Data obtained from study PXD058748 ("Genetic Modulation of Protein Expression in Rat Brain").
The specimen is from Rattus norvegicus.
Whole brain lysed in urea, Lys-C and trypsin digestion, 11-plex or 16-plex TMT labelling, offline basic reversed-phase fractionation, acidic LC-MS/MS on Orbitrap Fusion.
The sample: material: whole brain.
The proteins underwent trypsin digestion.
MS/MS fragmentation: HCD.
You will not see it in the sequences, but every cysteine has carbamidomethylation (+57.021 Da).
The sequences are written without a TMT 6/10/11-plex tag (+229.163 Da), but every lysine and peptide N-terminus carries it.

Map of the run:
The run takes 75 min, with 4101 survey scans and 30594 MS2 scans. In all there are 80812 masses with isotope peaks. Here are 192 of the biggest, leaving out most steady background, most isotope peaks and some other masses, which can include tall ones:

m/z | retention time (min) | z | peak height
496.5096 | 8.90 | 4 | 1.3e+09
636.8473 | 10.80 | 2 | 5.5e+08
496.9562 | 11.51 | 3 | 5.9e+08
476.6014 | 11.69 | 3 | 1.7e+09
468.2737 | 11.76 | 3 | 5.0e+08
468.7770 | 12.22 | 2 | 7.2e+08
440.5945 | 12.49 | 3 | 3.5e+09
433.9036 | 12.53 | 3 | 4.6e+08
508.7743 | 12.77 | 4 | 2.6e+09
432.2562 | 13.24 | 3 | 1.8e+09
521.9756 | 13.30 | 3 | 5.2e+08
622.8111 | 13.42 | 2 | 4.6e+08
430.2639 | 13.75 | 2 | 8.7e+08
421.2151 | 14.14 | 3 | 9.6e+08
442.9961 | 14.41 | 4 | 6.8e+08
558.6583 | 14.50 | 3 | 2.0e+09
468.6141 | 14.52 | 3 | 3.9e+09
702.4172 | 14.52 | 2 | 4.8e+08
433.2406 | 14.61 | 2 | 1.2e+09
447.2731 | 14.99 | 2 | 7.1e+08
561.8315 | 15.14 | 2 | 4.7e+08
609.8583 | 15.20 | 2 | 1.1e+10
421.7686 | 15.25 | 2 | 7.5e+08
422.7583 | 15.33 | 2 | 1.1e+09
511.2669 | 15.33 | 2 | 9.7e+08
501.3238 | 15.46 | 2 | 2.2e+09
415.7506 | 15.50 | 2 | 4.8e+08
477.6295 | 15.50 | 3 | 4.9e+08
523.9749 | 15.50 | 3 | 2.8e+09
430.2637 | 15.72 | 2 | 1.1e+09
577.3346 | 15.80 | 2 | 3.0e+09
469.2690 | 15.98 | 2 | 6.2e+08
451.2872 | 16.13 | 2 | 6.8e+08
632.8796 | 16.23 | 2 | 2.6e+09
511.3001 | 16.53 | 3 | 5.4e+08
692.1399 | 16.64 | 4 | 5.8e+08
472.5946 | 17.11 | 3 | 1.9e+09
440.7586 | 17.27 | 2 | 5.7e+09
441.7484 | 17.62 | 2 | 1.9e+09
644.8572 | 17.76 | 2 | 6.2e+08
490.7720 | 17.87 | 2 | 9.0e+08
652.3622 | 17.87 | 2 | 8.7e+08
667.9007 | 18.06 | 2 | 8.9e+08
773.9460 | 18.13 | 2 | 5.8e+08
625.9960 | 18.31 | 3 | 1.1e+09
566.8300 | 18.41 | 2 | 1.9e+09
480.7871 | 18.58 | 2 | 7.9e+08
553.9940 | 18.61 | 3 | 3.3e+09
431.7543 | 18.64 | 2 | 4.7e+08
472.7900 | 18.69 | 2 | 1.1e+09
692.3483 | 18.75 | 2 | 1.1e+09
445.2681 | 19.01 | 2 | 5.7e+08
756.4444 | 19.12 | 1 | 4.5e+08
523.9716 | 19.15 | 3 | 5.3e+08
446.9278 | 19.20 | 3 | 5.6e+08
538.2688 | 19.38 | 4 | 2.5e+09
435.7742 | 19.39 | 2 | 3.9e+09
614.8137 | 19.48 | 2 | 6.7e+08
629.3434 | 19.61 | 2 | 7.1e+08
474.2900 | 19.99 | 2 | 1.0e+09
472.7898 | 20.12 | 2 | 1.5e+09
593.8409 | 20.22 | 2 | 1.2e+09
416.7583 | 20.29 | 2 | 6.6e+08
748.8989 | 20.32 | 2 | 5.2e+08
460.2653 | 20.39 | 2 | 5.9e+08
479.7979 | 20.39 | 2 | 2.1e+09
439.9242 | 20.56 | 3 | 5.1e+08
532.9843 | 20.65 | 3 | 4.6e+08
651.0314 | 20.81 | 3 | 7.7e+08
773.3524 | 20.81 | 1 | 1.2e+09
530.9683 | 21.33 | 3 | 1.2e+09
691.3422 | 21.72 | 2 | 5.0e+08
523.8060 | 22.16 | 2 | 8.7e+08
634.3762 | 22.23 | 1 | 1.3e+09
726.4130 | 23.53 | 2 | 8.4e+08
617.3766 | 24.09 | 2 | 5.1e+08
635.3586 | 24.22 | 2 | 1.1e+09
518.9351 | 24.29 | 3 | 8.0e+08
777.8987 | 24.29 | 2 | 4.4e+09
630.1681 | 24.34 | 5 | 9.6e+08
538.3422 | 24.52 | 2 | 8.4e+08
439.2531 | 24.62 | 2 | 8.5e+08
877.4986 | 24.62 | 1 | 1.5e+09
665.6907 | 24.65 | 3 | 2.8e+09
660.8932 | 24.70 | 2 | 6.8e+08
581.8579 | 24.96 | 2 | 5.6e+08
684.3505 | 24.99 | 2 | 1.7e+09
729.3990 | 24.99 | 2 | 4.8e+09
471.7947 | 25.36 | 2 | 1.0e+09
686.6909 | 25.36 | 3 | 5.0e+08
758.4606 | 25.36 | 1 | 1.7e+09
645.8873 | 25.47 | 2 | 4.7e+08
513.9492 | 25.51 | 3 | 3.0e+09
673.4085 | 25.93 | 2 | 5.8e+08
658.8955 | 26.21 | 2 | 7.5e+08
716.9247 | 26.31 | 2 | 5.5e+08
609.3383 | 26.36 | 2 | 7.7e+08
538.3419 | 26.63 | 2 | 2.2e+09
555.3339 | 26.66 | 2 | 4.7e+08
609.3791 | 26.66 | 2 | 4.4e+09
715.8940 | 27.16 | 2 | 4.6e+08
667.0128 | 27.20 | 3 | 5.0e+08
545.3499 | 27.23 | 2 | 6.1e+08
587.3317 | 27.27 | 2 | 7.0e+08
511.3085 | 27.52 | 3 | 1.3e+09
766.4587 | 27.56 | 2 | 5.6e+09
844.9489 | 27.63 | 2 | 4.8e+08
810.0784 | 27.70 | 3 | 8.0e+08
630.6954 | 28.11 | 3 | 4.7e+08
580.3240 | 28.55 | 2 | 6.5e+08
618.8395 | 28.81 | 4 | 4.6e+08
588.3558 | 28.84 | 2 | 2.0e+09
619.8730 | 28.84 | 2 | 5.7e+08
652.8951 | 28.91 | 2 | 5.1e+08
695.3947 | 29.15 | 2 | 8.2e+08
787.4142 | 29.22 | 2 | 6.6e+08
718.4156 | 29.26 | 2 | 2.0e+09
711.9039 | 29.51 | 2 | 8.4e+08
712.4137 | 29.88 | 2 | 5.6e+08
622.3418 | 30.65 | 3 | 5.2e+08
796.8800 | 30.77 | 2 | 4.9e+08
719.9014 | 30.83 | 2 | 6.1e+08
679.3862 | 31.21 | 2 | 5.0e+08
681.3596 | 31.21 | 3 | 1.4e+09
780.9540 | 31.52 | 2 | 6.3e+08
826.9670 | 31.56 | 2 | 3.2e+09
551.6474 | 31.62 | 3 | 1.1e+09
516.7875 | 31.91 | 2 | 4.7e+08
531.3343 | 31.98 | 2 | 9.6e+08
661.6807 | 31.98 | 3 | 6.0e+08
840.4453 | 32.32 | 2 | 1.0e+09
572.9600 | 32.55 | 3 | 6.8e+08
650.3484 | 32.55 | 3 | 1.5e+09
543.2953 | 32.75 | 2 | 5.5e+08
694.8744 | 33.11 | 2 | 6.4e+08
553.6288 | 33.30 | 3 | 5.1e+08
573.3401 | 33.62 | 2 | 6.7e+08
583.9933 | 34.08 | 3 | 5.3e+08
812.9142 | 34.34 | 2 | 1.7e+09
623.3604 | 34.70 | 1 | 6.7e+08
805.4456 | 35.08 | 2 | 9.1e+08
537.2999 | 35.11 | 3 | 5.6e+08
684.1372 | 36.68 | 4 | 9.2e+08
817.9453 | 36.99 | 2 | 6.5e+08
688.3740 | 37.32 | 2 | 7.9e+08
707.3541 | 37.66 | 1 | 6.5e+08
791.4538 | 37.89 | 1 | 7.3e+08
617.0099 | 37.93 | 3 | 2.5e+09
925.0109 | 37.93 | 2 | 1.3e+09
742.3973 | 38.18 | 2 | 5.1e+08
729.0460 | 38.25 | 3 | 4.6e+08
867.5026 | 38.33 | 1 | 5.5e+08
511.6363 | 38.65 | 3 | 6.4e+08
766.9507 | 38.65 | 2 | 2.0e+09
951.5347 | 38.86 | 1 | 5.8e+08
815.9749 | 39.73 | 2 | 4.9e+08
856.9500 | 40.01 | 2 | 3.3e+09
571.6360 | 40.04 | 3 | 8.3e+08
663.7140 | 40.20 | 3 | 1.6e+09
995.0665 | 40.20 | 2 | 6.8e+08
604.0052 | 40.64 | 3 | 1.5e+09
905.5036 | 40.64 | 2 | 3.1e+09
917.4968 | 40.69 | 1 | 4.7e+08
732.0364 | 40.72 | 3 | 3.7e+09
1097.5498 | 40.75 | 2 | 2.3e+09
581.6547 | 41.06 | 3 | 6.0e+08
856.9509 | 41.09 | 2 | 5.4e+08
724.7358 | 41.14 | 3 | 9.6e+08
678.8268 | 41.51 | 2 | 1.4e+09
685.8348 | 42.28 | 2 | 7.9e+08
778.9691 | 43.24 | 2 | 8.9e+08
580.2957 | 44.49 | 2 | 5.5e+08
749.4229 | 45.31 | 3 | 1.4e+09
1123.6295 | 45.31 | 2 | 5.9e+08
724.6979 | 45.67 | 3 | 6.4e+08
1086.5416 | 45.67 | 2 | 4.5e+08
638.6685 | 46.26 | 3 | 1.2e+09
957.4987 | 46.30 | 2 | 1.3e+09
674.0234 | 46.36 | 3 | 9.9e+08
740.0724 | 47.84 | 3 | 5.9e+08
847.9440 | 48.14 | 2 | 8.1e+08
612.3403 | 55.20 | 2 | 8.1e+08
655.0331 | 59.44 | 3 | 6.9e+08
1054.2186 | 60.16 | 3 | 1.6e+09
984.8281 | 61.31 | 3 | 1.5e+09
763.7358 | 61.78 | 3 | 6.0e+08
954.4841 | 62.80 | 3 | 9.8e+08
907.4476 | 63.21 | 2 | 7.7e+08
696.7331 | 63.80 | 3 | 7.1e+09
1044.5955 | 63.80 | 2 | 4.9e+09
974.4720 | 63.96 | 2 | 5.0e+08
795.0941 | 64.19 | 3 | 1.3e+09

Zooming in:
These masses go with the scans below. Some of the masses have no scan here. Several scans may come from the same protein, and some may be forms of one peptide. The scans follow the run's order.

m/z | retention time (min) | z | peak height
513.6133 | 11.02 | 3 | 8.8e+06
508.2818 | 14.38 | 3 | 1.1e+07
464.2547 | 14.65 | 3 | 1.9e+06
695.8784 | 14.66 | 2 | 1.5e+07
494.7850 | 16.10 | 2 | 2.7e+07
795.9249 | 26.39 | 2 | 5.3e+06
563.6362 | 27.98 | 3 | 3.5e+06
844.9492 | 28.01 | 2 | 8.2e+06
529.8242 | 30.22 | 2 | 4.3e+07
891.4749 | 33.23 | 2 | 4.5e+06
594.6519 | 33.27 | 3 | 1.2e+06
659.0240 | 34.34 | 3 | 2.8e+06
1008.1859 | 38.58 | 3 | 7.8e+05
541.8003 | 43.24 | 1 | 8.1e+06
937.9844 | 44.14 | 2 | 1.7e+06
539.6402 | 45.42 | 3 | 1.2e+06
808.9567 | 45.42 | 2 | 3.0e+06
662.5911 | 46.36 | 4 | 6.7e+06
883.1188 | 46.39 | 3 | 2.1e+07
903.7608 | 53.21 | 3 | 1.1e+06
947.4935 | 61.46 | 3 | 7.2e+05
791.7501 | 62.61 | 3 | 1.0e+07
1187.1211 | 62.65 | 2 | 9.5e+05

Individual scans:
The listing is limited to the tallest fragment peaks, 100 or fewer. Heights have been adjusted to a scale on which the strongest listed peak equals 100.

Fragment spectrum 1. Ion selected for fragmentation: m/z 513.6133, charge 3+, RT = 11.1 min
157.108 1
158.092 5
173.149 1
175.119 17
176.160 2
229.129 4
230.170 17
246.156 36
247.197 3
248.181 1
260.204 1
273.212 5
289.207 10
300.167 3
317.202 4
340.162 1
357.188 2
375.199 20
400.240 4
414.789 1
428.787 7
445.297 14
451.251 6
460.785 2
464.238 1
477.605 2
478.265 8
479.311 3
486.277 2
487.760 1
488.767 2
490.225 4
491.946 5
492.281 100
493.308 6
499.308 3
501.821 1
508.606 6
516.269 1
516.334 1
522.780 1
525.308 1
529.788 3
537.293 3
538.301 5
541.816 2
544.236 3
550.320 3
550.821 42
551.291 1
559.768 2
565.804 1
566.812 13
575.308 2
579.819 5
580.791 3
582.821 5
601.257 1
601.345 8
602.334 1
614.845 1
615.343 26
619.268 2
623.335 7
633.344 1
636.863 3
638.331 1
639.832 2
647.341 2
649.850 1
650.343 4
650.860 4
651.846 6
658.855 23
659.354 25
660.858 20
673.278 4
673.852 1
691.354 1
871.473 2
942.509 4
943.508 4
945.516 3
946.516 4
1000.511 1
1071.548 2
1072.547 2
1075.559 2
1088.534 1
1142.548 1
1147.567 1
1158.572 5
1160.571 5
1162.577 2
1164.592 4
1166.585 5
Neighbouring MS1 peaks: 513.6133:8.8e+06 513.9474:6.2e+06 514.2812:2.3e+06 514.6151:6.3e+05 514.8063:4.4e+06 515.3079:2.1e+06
Candidate: SM(ox)VKEDEAR
Certainty: secure
Ion assignments: 157.11 is y1-H2O, 158.09 is y1-NH3, 175.12 is y1, 229.13 is y2-NH3, 230.17 is cleaved tag, 246.16 is y2, 289.21 is a1, 317.20 is b1, 357.19 is y3-H2O, 375.20 is y3, 400.24 is b2-CH4SO, 460.79 is b4++, 464.24 is b2, 488.77 is y6++, 490.23 is y4, 492.28 is precursor-CH4SO+++, 499.31 is b3-CH4SO, 525.31 is b5++, 529.79 is y7-NH3++, 538.30 is y7++, 582.82 is b6++, 601.26 is y5-H2O, 602.33 is KED internal, 619.27 is y5, 638.33 is b7-H2O++, 647.34 is b7++, 673.85 is b8-H2O++

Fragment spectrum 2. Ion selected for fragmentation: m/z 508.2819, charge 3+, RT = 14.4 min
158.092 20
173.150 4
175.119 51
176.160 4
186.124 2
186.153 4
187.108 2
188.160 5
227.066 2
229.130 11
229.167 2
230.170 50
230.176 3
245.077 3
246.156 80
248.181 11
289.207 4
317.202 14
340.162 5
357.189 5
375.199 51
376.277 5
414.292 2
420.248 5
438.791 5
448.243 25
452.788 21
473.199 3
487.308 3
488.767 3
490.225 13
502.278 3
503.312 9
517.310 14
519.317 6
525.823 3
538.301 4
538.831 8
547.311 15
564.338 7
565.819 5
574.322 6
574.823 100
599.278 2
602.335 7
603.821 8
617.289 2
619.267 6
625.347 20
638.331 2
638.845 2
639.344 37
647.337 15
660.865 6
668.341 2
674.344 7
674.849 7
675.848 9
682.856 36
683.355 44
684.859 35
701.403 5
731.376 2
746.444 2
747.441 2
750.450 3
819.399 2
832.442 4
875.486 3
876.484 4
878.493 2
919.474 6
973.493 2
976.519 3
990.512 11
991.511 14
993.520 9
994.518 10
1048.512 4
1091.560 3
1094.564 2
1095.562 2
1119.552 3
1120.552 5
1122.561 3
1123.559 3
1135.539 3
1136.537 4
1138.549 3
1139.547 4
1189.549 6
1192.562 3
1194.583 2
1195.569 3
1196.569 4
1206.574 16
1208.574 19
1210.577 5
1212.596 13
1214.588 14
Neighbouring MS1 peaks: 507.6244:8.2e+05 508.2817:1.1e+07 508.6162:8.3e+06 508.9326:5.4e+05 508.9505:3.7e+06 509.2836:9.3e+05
Against scan 1, the neutral mass is about 15.99 Da lighter. The peaks in common include scan 1's b1, y1, y2, y3, y4, y5, y6++ and y7++. Shifted by that mass, divided by the ion's charge: scan 1's b2 to 448.24, b4++ to 452.79, b5++ to 517.31, b6++ to 574.82, b7++ to 639.34.
Candidate: SMVKEDEAR
Certainty: secure
Ion assignments: 158.09 is y1-NH3, 175.12 is y1, 227.07 is ED-H2O internal, 229.13 is y2-NH3, 230.17 is cleaved tag, 245.08 is ED internal, 246.16 is y2, 289.21 is a1, 317.20 is b1, 357.19 is y3-H2O, 375.20 is y3, 420.25 is a2, 448.24 is b2, 452.79 is b4++, 473.20 is y4-NH3, 487.31 is KE internal, 488.77 is y6++, 490.23 is y4, 502.28 is precursor-H2O+++, 517.31 is b5++, 519.32 is a3, 538.30 is y7++, 547.31 is b3, 565.82 is b6-H2O++, 574.82 is b6++, 602.34 is KED internal, 603.82 is y8++, 619.27 is y5, 639.34 is b7++, 701.40 is VKED internal, 731.38 is KEDE internal, 976.52 is y6

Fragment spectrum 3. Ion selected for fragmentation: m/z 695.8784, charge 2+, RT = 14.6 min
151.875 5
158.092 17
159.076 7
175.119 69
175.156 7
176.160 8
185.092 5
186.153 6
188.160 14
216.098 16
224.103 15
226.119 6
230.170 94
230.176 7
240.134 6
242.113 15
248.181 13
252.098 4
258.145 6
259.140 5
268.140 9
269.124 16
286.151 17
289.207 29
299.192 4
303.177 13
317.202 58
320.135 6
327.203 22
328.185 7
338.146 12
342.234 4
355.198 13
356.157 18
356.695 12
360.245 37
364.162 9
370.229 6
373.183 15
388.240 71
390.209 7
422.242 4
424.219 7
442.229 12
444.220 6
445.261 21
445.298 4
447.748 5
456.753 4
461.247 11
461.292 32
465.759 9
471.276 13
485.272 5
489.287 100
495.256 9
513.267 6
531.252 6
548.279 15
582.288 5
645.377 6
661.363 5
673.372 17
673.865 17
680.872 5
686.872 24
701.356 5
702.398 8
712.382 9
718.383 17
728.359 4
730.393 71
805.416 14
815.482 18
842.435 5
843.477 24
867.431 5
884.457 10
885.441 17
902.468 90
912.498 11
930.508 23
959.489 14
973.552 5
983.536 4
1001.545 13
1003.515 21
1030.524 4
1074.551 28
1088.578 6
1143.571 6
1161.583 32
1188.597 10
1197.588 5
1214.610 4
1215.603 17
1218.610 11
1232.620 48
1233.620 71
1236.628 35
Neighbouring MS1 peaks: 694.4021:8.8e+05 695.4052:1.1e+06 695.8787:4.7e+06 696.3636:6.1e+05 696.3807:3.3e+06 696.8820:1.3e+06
Candidate: SATPSGLSASQR
Certainty: secure
Ion assignments: 158.09 is y1-NH3, 159.08 is SA internal, 175.12 is y1, 185.09 is PS internal, 216.10 is SQ internal, 224.10 is PSG-H2O internal, 230.17 is cleaved tag, 240.13 is SGL-H2O internal, 242.11 is PSG internal, 258.15 is SGL internal, 286.15 is y2-NH3, 289.21 is a1, 303.18 is y2, 317.20 is b1, 355.20 is PSGL internal, 360.25 is a2, 370.23 is b2-H2O, 373.18 is y3-NH3, 388.24 is b2, 390.21 is y3, 442.23 is PSGLS internal, 444.22 is y4-NH3, 461.25 is y4, 461.29 is a3, 471.28 is b3-H2O, 489.29 is b3, 513.27 is PSGLSA internal, 531.25 is y5-NH3, 548.28 is y5, 645.38 is a5, 661.36 is y6, 673.37 is b5, 686.87 is precursor-H2O++, 701.36 is y7-NH3, 702.40 is a6, 712.38 is b6-H2O, 718.38 is y7, 730.39 is b6, 805.42 is y8, 815.48 is a7, 843.48 is b7, 884.46 is y9-H2O, 885.44 is y9-NH3, 902.47 is y9, 912.50 is b8-H2O, 930.51 is b8, 973.55 is a9, 983.54 is b9-H2O, 1001.55 is b9, 1003.52 is y10, 1074.55 is y11, 1088.58 is b10

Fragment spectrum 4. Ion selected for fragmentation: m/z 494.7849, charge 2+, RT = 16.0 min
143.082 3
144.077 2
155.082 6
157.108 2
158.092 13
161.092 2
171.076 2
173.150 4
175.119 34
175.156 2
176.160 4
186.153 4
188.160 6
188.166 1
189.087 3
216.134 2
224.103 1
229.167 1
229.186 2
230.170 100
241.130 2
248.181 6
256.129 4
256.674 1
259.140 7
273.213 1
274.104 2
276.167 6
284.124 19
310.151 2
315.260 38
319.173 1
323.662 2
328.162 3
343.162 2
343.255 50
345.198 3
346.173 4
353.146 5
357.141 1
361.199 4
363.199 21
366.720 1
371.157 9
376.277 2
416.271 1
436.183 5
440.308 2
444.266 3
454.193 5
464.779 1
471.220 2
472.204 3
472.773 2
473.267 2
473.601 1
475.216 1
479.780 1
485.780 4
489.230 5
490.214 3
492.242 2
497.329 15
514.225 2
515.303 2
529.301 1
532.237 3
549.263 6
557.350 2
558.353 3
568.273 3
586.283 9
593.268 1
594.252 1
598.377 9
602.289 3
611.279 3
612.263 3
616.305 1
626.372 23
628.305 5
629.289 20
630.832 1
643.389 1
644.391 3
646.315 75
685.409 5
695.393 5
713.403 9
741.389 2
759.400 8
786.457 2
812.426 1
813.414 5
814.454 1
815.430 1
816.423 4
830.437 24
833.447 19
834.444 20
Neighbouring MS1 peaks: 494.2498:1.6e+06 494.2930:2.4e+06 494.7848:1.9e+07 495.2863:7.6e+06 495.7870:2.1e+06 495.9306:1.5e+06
Candidate: LPGESTR
Certainty: secure
Ion assignments: 155.08 is PG internal, 157.11 is y1-H2O, 158.09 is y1-NH3, 161.09 is ST-CO internal, 171.08 is ST-H2O internal, 175.12 is y1, 189.09 is ST internal, 230.17 is cleaved tag, 259.14 is y2-NH3, 274.10 is GES internal, 276.17 is y2, 284.12 is PGE internal, 315.26 is a1, 323.66 is y6++, 343.26 is b1, 346.17 is y3-NH3, 363.20 is y3, 371.16 is PGES internal, 440.31 is b2, 472.20 is PGEST internal, 475.22 is y4-NH3, 485.78 is precursor-H2O++, 492.24 is y4, 497.33 is b3, 532.24 is y5-NH3, 549.26 is y5, 598.38 is a4, 626.37 is b4, 628.31 is y6-H2O, 629.29 is y6-NH3, 646.32 is y6, 685.41 is a5, 695.39 is b5-H2O, 713.40 is b5, 786.46 is a6, 814.45 is b6

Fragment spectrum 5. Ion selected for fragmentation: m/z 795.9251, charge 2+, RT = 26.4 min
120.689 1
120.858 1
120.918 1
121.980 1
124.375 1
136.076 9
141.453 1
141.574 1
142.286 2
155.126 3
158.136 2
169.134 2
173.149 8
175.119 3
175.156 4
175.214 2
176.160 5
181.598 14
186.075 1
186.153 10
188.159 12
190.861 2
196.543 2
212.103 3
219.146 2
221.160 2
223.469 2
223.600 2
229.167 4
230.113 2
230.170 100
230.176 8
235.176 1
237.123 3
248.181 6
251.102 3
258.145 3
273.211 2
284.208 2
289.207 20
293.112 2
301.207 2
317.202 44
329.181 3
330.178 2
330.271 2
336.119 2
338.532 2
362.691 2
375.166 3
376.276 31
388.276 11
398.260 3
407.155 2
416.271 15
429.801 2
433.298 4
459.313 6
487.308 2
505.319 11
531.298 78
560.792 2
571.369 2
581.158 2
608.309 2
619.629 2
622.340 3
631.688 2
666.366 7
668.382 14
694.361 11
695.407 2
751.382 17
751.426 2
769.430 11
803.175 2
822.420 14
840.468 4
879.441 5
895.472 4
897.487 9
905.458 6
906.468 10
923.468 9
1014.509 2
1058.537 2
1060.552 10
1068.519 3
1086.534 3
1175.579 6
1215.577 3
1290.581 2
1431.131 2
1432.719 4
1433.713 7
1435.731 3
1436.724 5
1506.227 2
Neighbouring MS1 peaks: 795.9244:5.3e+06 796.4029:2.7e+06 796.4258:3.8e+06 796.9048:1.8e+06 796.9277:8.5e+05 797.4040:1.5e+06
Candidate: SVDYGATYEK
Certainty: secure
Ion assignments: 136.08 is imm(Y), 212.10 is GAT-H2O internal, 230.11 is GAT internal, 230.17 is cleaved tag, 289.21 is a1, 293.11 is YE internal, 317.20 is b1, 336.12 is DYG internal, 376.28 is y1, 388.28 is a2, 398.26 is b2-H2O, 407.16 is DYGA internal, 416.27 is b2, 487.31 is y2-H2O, 505.32 is y2, 531.30 is b3, 666.37 is a4, 668.38 is y3, 694.36 is b4, 751.38 is b5, 751.43 is y4-H2O, 769.43 is y4, 822.42 is b6, 840.47 is y5, 895.47 is a7, 897.49 is y6, 905.46 is b7-H2O, 923.47 is b7, 1058.54 is a8, 1060.55 is y7, 1068.52 is b8-H2O, 1086.53 is b8, 1175.58 is y8, 1215.58 is b9

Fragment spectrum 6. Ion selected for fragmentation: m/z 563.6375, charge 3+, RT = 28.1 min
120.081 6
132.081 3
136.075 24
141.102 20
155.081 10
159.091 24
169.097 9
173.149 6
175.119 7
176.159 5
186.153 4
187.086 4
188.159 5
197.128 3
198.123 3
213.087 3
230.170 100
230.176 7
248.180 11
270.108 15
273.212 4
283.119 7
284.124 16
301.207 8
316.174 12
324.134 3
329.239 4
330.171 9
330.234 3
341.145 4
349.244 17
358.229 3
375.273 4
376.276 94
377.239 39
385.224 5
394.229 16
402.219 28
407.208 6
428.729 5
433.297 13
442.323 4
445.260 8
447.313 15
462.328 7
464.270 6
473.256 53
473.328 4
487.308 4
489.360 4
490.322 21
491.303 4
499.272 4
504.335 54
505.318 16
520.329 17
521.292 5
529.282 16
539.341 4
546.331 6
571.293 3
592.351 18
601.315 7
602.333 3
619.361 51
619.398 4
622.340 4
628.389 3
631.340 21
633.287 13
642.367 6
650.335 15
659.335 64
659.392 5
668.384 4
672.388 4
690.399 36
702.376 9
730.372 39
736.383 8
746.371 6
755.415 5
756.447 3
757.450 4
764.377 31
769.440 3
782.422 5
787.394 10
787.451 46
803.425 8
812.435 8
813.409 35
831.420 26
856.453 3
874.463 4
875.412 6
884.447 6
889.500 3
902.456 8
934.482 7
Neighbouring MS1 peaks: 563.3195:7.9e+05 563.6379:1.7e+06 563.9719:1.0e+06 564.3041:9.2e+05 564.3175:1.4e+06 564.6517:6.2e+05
Candidate: GDAWATAPADGAK
Certainty: secure
Ion assignments: 141.10 is AP-CO internal, 159.09 is imm(W), 169.10 is AP internal, 230.17 is cleaved tag, 284.12 is PAD internal, 341.15 is PADG internal, 376.28 is y1, 385.22 is y6-H2O++, 394.23 is y6++, 402.22 is b2, 445.26 is a3, 447.31 is y2, 473.26 is b3, 487.31 is y3-NH3, 504.34 is y3, 602.33 is y4-NH3, 619.36 is y4, 631.34 is a4, 659.34 is b4, 672.39 is y5-H2O, 690.40 is y5, 702.38 is a5, 730.37 is b5, 769.44 is y6-H2O, 787.45 is y6, 803.43 is a6, 813.41 is b6-H2O, 831.42 is b6, 874.46 is a7, 884.45 is b7-H2O, 902.46 is b7

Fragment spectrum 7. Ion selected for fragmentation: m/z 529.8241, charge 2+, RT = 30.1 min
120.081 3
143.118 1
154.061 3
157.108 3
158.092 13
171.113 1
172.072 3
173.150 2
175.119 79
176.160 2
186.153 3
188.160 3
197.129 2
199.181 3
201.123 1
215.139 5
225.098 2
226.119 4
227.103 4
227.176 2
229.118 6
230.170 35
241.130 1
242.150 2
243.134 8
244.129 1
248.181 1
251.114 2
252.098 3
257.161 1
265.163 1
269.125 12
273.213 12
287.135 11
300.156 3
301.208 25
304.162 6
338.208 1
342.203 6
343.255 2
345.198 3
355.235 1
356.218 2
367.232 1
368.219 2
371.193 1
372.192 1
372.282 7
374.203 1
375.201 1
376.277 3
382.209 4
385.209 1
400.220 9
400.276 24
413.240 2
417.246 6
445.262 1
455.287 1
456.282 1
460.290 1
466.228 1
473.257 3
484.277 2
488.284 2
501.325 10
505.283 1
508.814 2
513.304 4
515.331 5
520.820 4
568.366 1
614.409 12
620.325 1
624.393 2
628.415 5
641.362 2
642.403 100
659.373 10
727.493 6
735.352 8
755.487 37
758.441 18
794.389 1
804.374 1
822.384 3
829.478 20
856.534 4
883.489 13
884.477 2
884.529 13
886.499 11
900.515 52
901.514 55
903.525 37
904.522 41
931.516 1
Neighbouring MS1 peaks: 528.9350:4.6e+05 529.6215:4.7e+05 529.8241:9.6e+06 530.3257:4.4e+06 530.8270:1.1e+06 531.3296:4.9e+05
Candidate: AVELLER
Certainty: uncertain
Lower-ranked matches: AVEILER, uncertain
Leucine and isoleucine cannot be told apart here.
Ion assignments for the first candidate: 157.11 is y1-H2O, 158.09 is y1-NH3, 175.12 is y1, 199.18 is LL-CO internal, 201.12 is VE-CO internal, 215.14 is EL-CO internal, 227.18 is LL internal, 229.12 is VE internal, 230.17 is cleaved tag, 243.13 is EL internal, 273.21 is a1, 287.14 is y2-NH3, 301.21 is b1, 304.16 is y2, 338.21 is ELL-H2O internal, 342.20 is VEL internal, 356.22 is ELL internal, 372.28 is a2, 400.22 is y3-NH3, 400.28 is b2, 417.25 is y3, 455.29 is VELL internal, 501.33 is a3, 513.30 is y4-NH3, 520.82 is precursor-H2O++, 614.41 is a4, 624.39 is b4-H2O, 641.36 is y5-H2O, 642.40 is b4, 659.37 is y5, 727.49 is a5, 755.49 is b5, 758.44 is y6, 856.53 is a6, 884.53 is b6

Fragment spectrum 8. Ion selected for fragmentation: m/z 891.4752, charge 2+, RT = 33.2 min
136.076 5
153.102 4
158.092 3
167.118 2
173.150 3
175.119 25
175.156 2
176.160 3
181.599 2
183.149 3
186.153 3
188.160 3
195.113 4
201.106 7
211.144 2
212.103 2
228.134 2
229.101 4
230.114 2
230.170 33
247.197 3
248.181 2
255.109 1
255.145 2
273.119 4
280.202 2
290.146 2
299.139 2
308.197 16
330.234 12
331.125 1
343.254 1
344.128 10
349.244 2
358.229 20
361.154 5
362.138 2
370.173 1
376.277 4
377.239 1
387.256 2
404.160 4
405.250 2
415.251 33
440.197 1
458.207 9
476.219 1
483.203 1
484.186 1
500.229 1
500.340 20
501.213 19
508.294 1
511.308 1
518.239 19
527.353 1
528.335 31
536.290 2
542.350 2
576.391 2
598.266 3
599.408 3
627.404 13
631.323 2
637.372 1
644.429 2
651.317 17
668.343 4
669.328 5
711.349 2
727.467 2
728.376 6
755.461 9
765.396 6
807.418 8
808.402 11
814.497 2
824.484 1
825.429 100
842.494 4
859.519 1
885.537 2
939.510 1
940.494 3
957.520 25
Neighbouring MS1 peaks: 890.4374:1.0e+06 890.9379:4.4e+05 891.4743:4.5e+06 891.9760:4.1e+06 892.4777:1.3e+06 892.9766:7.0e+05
Candidate: QGIVQSDPPIPMDR
Certainty: secure
Ion assignments: 158.09 is y1-NH3, 167.12 is PP-CO internal, 175.12 is y1, 183.15 is PI-CO internal, 195.11 is PP internal, 201.11 is PM-CO internal, 211.14 is PI internal, 228.13 is VQ internal, 229.10 is PM internal, 230.17 is cleaved tag, 273.12 is y2-NH3, 290.15 is y2, 308.20 is PPI internal, 330.23 is a1, 331.13 is QSD internal, 344.13 is PMD internal, 358.23 is b1, 387.26 is a2, 404.16 is y3-NH3, 405.25 is PPIP internal, 415.25 is b2, 500.23 is y4-H2O, 500.34 is a3, 501.21 is y4-NH3, 511.31 is b3-NH3, 518.24 is y4, 528.34 is b3, 536.29 is PPIPM internal, 599.41 is a4, 627.40 is b4, 631.32 is y5, 651.32 is PPIPMD internal, 711.35 is y6-NH3, 727.47 is a5, 728.38 is y6, 755.46 is b5, 807.42 is y7-H2O, 808.40 is y7-NH3, 814.50 is a6, 824.48 is b6-H2O, 825.43 is y7, 842.49 is b6, 939.51 is b7-H2O, 940.49 is b7-NH3, 957.52 is b7

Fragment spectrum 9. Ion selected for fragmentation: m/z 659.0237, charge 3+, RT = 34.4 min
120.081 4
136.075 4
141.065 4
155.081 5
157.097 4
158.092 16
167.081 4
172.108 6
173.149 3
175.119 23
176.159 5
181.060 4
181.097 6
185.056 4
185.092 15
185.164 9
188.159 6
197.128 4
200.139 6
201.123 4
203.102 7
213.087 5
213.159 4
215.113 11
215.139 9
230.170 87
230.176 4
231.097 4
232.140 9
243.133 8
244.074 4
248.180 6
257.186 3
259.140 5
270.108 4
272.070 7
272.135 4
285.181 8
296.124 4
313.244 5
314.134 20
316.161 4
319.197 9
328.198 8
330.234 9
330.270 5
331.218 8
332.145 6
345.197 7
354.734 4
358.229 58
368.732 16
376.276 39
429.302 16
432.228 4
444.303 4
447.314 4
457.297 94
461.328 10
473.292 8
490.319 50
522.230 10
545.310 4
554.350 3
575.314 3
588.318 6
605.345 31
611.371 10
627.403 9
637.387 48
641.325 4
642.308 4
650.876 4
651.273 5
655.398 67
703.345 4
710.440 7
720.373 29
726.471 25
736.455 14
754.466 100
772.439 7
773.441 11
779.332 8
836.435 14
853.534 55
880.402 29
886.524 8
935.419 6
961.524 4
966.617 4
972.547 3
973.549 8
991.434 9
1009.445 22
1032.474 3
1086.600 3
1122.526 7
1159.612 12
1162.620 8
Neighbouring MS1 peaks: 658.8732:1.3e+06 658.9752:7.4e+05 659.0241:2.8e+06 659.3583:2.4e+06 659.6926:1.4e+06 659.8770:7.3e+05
Candidate: QVPTVVIECDDNK
Certainty: secure
Ion assignments: 185.16 is VI-CO internal, 197.13 is VP internal, 201.12 is TV internal, 213.16 is VI internal, 215.14 is IE-CO internal, 230.17 is cleaved tag, 243.13 is IE internal, 330.23 is a1, 358.23 is b1, 376.28 is y1, 429.30 is a2, 457.30 is b2, 473.29 is y2-NH3, 490.32 is y2, 554.35 is b3, 588.32 is y3-NH3, 605.35 is y3, 627.40 is a4, 637.39 is b4-H2O, 655.40 is b4, 703.35 is y4-NH3, 720.37 is y4, 726.47 is a5, 736.46 is b5-H2O, 754.47 is b5, 853.53 is b6, 880.40 is y5, 966.62 is b7, 991.43 is y6-H2O, 1009.45 is y6, 1122.53 is y7

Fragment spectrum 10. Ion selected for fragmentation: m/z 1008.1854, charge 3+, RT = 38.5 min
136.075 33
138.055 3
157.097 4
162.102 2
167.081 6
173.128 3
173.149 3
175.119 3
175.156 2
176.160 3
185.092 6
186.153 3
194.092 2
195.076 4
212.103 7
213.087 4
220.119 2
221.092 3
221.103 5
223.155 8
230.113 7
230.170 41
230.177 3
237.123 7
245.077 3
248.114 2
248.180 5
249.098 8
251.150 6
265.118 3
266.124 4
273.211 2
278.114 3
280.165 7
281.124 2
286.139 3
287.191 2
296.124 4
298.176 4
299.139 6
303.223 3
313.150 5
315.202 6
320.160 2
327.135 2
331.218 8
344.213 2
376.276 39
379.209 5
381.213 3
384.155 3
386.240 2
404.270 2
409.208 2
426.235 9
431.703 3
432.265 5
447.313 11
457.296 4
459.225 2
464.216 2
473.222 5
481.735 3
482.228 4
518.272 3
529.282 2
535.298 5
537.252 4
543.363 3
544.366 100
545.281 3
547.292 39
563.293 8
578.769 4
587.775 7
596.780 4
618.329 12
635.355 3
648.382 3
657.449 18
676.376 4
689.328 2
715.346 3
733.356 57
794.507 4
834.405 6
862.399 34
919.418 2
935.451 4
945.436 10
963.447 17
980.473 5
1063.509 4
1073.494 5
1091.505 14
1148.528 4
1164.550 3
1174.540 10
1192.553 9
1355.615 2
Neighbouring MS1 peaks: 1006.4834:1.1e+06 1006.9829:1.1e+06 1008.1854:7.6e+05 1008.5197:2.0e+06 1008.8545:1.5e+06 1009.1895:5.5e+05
Candidate: TTDADETQTYYGVEPSLQHLPAK
Certainty: secure
Ion assignments: 136.08 is imm(Y), 157.10 is GV internal, 167.08 is PS-H2O internal, 185.09 is PS internal, 212.10 is TQ-H2O internal, 221.09 is YG internal, 223.16 is HL-CO internal, 230.11 is TQ internal, 230.17 is cleaved tag, 237.12 is TY-CO internal, 245.08 is DE internal, 251.15 is HL internal, 265.12 is TY internal, 266.12 is QH internal, 280.17 is PSL-H2O internal, 286.14 is GVE internal, 298.18 is PSL internal, 299.14 is YY-CO internal, 303.22 is a1, 320.16 is YGV internal, 327.14 is YY internal, 331.22 is b1, 376.28 is y1, 379.21 is LQH internal, 384.16 is YYG internal, 404.27 is a2, 426.24 is PSLQ internal, 432.27 is b2, 447.31 is y2, 529.28 is b3-H2O, 544.37 is y3, 547.29 is b3, 563.29 is PSLQH internal, 618.33 is b4, 657.45 is y4, 676.38 is PSLQHL internal, 715.35 is b5-H2O, 733.36 is b5, 794.51 is y5, 834.41 is a6, 862.40 is b6, 935.45 is a7, 945.44 is b7-H2O, 963.45 is b7, 1063.51 is a8, 1073.49 is b8-H2O, 1091.51 is b8, 1164.55 is a9, 1174.54 is b9-H2O, 1192.55 is b9, 1355.62 is b10

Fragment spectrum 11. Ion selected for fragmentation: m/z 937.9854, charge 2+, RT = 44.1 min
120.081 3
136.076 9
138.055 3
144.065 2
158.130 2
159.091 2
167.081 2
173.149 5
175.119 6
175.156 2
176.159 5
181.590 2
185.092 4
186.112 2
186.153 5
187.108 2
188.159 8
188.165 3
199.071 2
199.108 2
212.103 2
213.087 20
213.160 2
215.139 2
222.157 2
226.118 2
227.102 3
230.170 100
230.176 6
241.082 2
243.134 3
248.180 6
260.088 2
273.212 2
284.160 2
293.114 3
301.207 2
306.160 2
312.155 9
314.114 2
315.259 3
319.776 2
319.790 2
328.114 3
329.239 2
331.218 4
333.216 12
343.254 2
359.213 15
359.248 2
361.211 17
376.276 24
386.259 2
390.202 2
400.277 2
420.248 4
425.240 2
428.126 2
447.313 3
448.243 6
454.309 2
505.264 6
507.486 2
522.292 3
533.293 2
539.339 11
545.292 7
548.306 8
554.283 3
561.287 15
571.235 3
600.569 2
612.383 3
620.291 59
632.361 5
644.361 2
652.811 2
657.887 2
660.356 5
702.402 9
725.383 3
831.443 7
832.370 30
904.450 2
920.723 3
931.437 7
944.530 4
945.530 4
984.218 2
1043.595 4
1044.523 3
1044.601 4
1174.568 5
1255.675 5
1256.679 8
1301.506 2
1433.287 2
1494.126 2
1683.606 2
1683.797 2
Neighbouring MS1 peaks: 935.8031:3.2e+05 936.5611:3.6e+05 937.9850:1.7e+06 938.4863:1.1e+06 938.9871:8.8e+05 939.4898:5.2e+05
Candidate: MSGDPDVLEYYK
Certainty: secure
Ion assignments: 136.08 is imm(Y), 230.17 is cleaved tag, 260.09 is SGD internal, 312.16 is PDV internal, 328.11 is DPD internal, 333.22 is a1, 359.25 is y1-NH3, 361.21 is b1, 376.28 is y1, 420.25 is a2, 425.24 is PDVL internal, 448.24 is b2, 505.26 is b3, 539.34 is y2, 554.28 is PDVLE internal, 620.29 is b4, 702.40 is y3, 831.44 is y4, 832.37 is b6, 931.44 is b7, 944.53 is y5, 945.53 is y5 13C, 1043.60 is y6, 1044.52 is b8, 1044.60 is y6 13C, 1255.68 is y8, 1256.68 is y8 13C

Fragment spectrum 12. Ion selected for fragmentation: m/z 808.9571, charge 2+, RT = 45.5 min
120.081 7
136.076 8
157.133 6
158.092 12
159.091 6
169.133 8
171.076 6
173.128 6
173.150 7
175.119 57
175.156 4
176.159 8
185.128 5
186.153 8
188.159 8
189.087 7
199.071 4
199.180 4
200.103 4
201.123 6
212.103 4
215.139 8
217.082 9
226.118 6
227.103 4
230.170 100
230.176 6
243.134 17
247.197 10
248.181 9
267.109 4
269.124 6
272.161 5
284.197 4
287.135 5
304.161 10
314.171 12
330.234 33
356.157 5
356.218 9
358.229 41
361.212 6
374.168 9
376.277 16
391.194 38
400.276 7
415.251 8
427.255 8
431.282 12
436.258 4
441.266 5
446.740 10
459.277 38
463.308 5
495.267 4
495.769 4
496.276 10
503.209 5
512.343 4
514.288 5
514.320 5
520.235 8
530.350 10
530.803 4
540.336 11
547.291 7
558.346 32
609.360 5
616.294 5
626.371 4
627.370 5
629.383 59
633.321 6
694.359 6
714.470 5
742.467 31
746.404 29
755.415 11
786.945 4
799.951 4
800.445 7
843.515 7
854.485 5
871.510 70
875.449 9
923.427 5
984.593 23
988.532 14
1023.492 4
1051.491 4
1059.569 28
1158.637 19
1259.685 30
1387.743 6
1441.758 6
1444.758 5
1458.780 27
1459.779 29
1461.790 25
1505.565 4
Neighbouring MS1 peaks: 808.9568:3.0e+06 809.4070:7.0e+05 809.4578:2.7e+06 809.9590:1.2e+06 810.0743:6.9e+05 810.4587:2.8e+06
Candidate: QTVALELLESER
Certainty: secure
Ion assignments: 157.13 is AL-CO internal, 158.09 is y1-NH3, 173.13 is TV-CO internal, 175.12 is y1, 185.13 is AL internal, 189.09 is ES-CO internal, 199.07 is ES-H2O internal, 201.12 is TV internal, 215.14 is LE-CO internal, 217.08 is ES internal, 230.17 is cleaved tag, 243.13 is LE internal, 272.16 is TVA internal, 284.20 is VAL internal, 287.14 is y2-NH3, 304.16 is y2, 314.17 is ALE internal, 330.23 is a1, 356.22 is LEL internal, 358.23 is b1, 374.17 is y3-NH3, 391.19 is y3, 427.26 is ALEL internal, 431.28 is a2, 441.27 is b2-H2O, 459.28 is b2, 503.21 is y4-NH3, 520.24 is y4, 530.35 is a3, 540.34 is b3-H2O, 558.35 is b3, 616.29 is y5-NH3, 629.38 is b4, 633.32 is y5, 714.47 is a5, 742.47 is b5, 746.40 is y6, 799.95 is precursor-H2O++, 800.45 is precursor-NH3++, 843.52 is a6, 854.49 is b6-NH3, 871.51 is b6, 875.45 is y7, 984.59 is b7, 988.53 is y8, 1059.57 is y9, 1158.64 is y10, 1259.69 is y11

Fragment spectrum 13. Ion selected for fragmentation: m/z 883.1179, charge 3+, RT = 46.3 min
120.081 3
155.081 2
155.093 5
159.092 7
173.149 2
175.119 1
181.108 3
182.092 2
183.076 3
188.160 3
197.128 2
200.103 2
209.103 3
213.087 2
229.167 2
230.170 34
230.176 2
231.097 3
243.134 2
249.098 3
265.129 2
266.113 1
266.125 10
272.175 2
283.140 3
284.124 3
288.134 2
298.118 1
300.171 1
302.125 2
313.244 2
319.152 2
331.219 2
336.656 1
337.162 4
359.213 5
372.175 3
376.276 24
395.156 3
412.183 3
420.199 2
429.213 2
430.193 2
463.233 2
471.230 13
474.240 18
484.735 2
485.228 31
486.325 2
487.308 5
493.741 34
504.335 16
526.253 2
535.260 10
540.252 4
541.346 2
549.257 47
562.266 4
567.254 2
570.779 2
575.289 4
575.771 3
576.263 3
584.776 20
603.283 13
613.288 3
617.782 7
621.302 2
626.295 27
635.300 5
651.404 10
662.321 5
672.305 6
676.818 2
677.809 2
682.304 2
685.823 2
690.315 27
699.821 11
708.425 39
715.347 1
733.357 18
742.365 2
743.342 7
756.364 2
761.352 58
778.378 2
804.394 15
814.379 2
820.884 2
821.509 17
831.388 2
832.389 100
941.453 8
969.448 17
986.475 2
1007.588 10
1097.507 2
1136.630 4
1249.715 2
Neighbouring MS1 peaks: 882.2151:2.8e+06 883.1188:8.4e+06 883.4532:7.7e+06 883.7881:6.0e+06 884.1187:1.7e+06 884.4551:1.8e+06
Candidate: EDESAAHQATEIEWLGFQK
Certainty: secure
Ion assignments: 120.08 is imm(F), 159.09 is imm(W), 181.11 is AH-CO internal, 200.10 is QA internal, 209.10 is AH internal, 213.09 is TE-H2O internal, 230.17 is cleaved tag, 231.10 is TE internal, 243.13 is EI internal, 266.13 is HQ internal, 272.18 is WL-CO internal, 300.17 is WL internal, 331.22 is a1, 337.16 is AHQ internal, 359.21 is b1, 372.18 is EIE internal, 376.28 is y1, 429.21 is IEW internal, 430.19 is QATE internal, 474.24 is b2, 485.23 is b7++, 486.33 is y2-H2O, 487.31 is y2-NH3, 504.34 is y2, 540.25 is b8-H2O++, 549.26 is b8++, 575.29 is a3, 575.77 is b9-H2O++, 576.26 is b9-NH3++, 584.78 is b9++, 603.28 is b3, 626.30 is b10-H2O++, 635.30 is b10++, 651.40 is y3, 662.32 is a4, 672.31 is b4-H2O, 690.32 is b4, 699.82 is b11++, 708.43 is y4, 733.36 is a5, 743.34 is b5-H2O, 756.36 is b12++, 761.35 is b5, 804.39 is a6, 814.38 is b6-H2O, 820.88 is b13++, 821.51 is y5, 832.39 is b6, 941.45 is a7, 969.45 is b7, 1007.59 is y6, 1097.51 is b8, 1136.63 is y7, 1249.72 is y8

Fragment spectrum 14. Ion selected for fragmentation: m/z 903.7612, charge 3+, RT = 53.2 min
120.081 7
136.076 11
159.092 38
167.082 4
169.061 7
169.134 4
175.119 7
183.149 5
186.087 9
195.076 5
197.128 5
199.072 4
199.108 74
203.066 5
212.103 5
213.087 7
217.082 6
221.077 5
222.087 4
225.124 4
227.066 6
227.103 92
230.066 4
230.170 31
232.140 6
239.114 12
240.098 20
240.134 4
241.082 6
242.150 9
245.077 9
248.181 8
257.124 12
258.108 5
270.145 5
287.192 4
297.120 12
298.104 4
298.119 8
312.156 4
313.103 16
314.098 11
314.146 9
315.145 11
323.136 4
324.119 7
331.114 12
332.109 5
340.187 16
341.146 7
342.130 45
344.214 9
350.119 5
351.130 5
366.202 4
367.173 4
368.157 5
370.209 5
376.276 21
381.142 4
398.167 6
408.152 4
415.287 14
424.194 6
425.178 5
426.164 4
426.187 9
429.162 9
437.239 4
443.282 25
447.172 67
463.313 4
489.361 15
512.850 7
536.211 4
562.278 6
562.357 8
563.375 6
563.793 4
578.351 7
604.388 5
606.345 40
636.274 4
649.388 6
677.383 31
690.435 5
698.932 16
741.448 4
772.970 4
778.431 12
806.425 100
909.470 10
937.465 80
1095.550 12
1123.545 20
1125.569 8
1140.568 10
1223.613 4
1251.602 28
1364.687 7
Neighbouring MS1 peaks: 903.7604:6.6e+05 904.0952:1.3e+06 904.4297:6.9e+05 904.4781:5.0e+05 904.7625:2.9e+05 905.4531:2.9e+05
Candidate: GGVYAEMWQLQQQGQETVPEDS
Certainty: secure
Ion assignments: 136.08 is imm(Y), 159.09 is imm(W), 203.07 is y2-H2O, 221.08 is y2, 230.17 is cleaved tag, 287.19 is b1, 314.15 is QQG internal, 324.12 is PED-H2O internal, 332.11 is y3-H2O, 342.13 is PED internal, 344.21 is b2, 350.12 is y3, 370.21 is QLQ internal, 415.29 is a3, 429.16 is y4-H2O, 443.28 is b3, 447.17 is y4, 578.35 is a4, 606.35 is b4, 649.39 is a5, 677.38 is b5, 778.43 is a6, 806.43 is b6, 909.47 is a7, 937.47 is b7, 1095.55 is a8, 1123.55 is b8, 1223.61 is a9, 1251.60 is b9, 1364.69 is b10

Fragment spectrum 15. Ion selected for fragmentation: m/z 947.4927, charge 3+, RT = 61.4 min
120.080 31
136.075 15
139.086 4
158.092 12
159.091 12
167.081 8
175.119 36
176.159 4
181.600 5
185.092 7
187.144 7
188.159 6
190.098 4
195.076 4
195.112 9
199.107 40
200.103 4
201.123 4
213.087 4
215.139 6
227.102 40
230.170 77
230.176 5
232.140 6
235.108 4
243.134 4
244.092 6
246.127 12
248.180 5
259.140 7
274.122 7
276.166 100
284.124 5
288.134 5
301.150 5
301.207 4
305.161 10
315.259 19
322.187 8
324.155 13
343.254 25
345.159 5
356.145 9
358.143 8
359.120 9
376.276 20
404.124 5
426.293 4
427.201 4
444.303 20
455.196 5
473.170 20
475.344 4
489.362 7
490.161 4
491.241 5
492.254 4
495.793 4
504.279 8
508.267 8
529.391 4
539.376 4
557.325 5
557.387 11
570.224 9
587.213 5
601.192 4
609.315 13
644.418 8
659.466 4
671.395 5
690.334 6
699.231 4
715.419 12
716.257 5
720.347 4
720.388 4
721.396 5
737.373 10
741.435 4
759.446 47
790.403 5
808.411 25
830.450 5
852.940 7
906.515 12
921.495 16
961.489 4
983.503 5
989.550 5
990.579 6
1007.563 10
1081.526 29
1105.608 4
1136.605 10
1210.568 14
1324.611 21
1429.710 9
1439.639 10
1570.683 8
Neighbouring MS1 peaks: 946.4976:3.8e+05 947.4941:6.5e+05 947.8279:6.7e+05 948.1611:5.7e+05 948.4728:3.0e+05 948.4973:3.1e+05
Candidate: ITLSDFTEPEELMDKELDTR
Certainty: secure
Ion assignments: 120.08 is imm(F), 158.09 is y1-NH3, 175.12 is y1, 230.17 is cleaved tag, 259.14 is y2-NH3, 276.17 is y2, 315.26 is a1, 343.25 is b1, 356.15 is EPE internal, 426.29 is b2-H2O, 444.30 is b2, 495.79 is y6++, 504.28 is y4, 529.39 is a3, 539.38 is b3-H2O, 557.39 is b3, 644.42 is b4, 715.42 is DKEL internal, 741.44 is b5-H2O, 759.45 is b5, 852.94 is y12++, 906.52 is b6, 989.55 is b7-H2O, 990.58 is y6, 1007.56 is b7, 1105.61 is y7, 1136.61 is b8

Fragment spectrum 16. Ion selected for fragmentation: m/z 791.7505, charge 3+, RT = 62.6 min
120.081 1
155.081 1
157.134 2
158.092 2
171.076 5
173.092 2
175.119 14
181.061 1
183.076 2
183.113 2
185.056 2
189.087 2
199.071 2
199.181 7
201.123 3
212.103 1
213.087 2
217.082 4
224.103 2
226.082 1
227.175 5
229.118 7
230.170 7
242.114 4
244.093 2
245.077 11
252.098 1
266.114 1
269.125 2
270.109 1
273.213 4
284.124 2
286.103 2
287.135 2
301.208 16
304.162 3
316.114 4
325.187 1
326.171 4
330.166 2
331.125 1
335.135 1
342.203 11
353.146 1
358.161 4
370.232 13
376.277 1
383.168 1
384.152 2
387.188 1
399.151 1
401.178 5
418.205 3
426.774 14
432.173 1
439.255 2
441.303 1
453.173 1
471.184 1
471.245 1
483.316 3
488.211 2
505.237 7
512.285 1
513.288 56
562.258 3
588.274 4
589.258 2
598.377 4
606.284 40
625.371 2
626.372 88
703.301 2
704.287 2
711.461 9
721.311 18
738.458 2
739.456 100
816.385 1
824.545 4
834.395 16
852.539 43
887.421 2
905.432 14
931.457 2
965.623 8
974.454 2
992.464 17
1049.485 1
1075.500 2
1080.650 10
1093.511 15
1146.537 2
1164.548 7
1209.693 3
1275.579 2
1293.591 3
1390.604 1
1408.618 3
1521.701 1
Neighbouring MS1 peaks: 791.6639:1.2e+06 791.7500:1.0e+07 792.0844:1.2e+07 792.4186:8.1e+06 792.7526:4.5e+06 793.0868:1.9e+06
Candidate: APDIILLDEATSALDTSNER
Certainty: secure
Ion assignments: 155.08 is AT-H2O internal, 158.09 is y1-NH3, 171.08 is TS-H2O internal, 173.09 is AT internal, 175.12 is y1, 189.09 is TS internal, 199.07 is DT-H2O internal, 199.18 is II-CO internal, 201.12 is DI-CO internal, 213.09 is PD internal, 217.08 is DT internal, 226.08 is NE-H2O internal, 227.18 is II internal, 229.12 is DI internal, 230.17 is cleaved tag, 244.09 is NE internal, 245.08 is DE internal, 273.21 is a1, 287.14 is y2-NH3, 301.21 is b1, 304.16 is y2, 316.11 is DEA internal, 326.17 is PDI internal, 330.17 is LDT internal, 331.13 is SNE internal, 342.20 is DII internal, 358.16 is LDE internal, 387.19 is SALD internal, 401.18 is y3-NH3, 418.21 is y3, 432.17 is TSNE internal, 439.26 is PDII internal, 471.25 is LLDE internal, 488.21 is y4-NH3, 505.24 is y4, 513.29 is b3, 588.27 is y5-H2O, 589.26 is y5-NH3, 598.38 is a4, 606.28 is y5, 626.37 is b4, 703.30 is y6-H2O, 704.29 is y6-NH3, 711.46 is a5, 721.31 is y6, 739.46 is b5, 816.39 is y7-H2O, 824.55 is a6, 834.40 is y7, 852.54 is b6, 887.42 is y8-H2O, 905.43 is y8, 965.62 is b7, 974.45 is y9-H2O, 992.46 is y9, 1075.50 is y10-H2O, 1080.65 is b8, 1093.51 is y10, 1146.54 is y11-H2O, 1164.55 is y11, 1209.69 is b9, 1275.58 is y12-H2O, 1293.59 is y12, 1390.60 is y13-H2O, 1408.62 is y13, 1521.70 is y14

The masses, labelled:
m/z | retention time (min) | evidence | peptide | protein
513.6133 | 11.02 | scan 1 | SM(ox)VKEDEAR | Gga3
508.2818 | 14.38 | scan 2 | SMVKEDEAR | Gga3
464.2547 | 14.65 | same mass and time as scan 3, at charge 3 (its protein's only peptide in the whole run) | SATPSGLSASQR | Camlg (rests on one peptide)
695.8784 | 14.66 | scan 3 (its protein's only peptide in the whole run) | SATPSGLSASQR | Camlg (rests on one peptide)
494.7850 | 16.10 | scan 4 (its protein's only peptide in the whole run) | LPGESTR | Sdr39u1 (rests on one peptide)
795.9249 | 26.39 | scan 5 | SVDYGATYEK | Sorcs3
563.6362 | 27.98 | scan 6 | GDAWATAPADGAK | Sorcs3
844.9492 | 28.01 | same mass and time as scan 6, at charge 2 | GDAWATAPADGAK | Sorcs3
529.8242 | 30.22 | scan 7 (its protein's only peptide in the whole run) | AVELLER (I or L uncertain) | Serine/threonine-protein kinase WNK4 (A4D0F6) (rests on one peptide)
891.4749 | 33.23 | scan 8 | QGIVQSDPPIPMDR | Gga3
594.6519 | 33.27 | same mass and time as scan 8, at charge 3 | QGIVQSDPPIPMDR | Gga3
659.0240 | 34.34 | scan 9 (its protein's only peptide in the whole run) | QVPTVVIECDDNK | Phactr1 (rests on one peptide)
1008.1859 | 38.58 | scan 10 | TTDADETQTYYGVEPSLQHLPAK | Ermn
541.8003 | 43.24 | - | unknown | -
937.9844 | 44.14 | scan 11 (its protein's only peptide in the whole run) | MSGDPDVLEYYK | Gab2 (rests on one peptide)
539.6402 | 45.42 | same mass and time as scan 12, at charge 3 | QTVALELLESER | Arhgef33
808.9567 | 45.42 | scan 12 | QTVALELLESER | Arhgef33
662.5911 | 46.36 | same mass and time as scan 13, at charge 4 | EDESAAHQATEIEWLGFQK | Ermn
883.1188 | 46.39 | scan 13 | EDESAAHQATEIEWLGFQK | Ermn
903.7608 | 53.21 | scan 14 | GGVYAEMWQLQQQGQETVPEDS | Abcb6
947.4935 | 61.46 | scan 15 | ITLSDFTEPEELMDKELDTR | Sorcs3
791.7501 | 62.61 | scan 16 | APDIILLDEATSALDTSNER | Abcb6
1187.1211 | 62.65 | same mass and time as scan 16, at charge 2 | APDIILLDEATSALDTSNER | Abcb6

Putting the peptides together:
- Scans 1, 2 and 8: 2 peptides of ADP-ribosylation factor-binding protein GGA3 (Gga3, A0A0G2JV04). These scans cover residues 141-154 and 199-207 of its 727 residues.
- Scans 5, 6 and 15: 3 peptides of VPS10 domain-containing receptor SorCS3 (Sorcs3, D4A2I9). These scans cover residues 140-152, 230-239 and 1177-1196 of its 1219 residues.
- Scans 10 and 13: 2 peptides of Ermin (Ermn, Q5RJL0). These scans cover residues 32-54 and 142-160 of its 282 residues.
- Scans 14 and 16: 2 peptides of ATP-binding cassette sub-family B member 6 (Abcb6, O70595). These scans cover residues 744-763 and 815-836 of its 836 residues.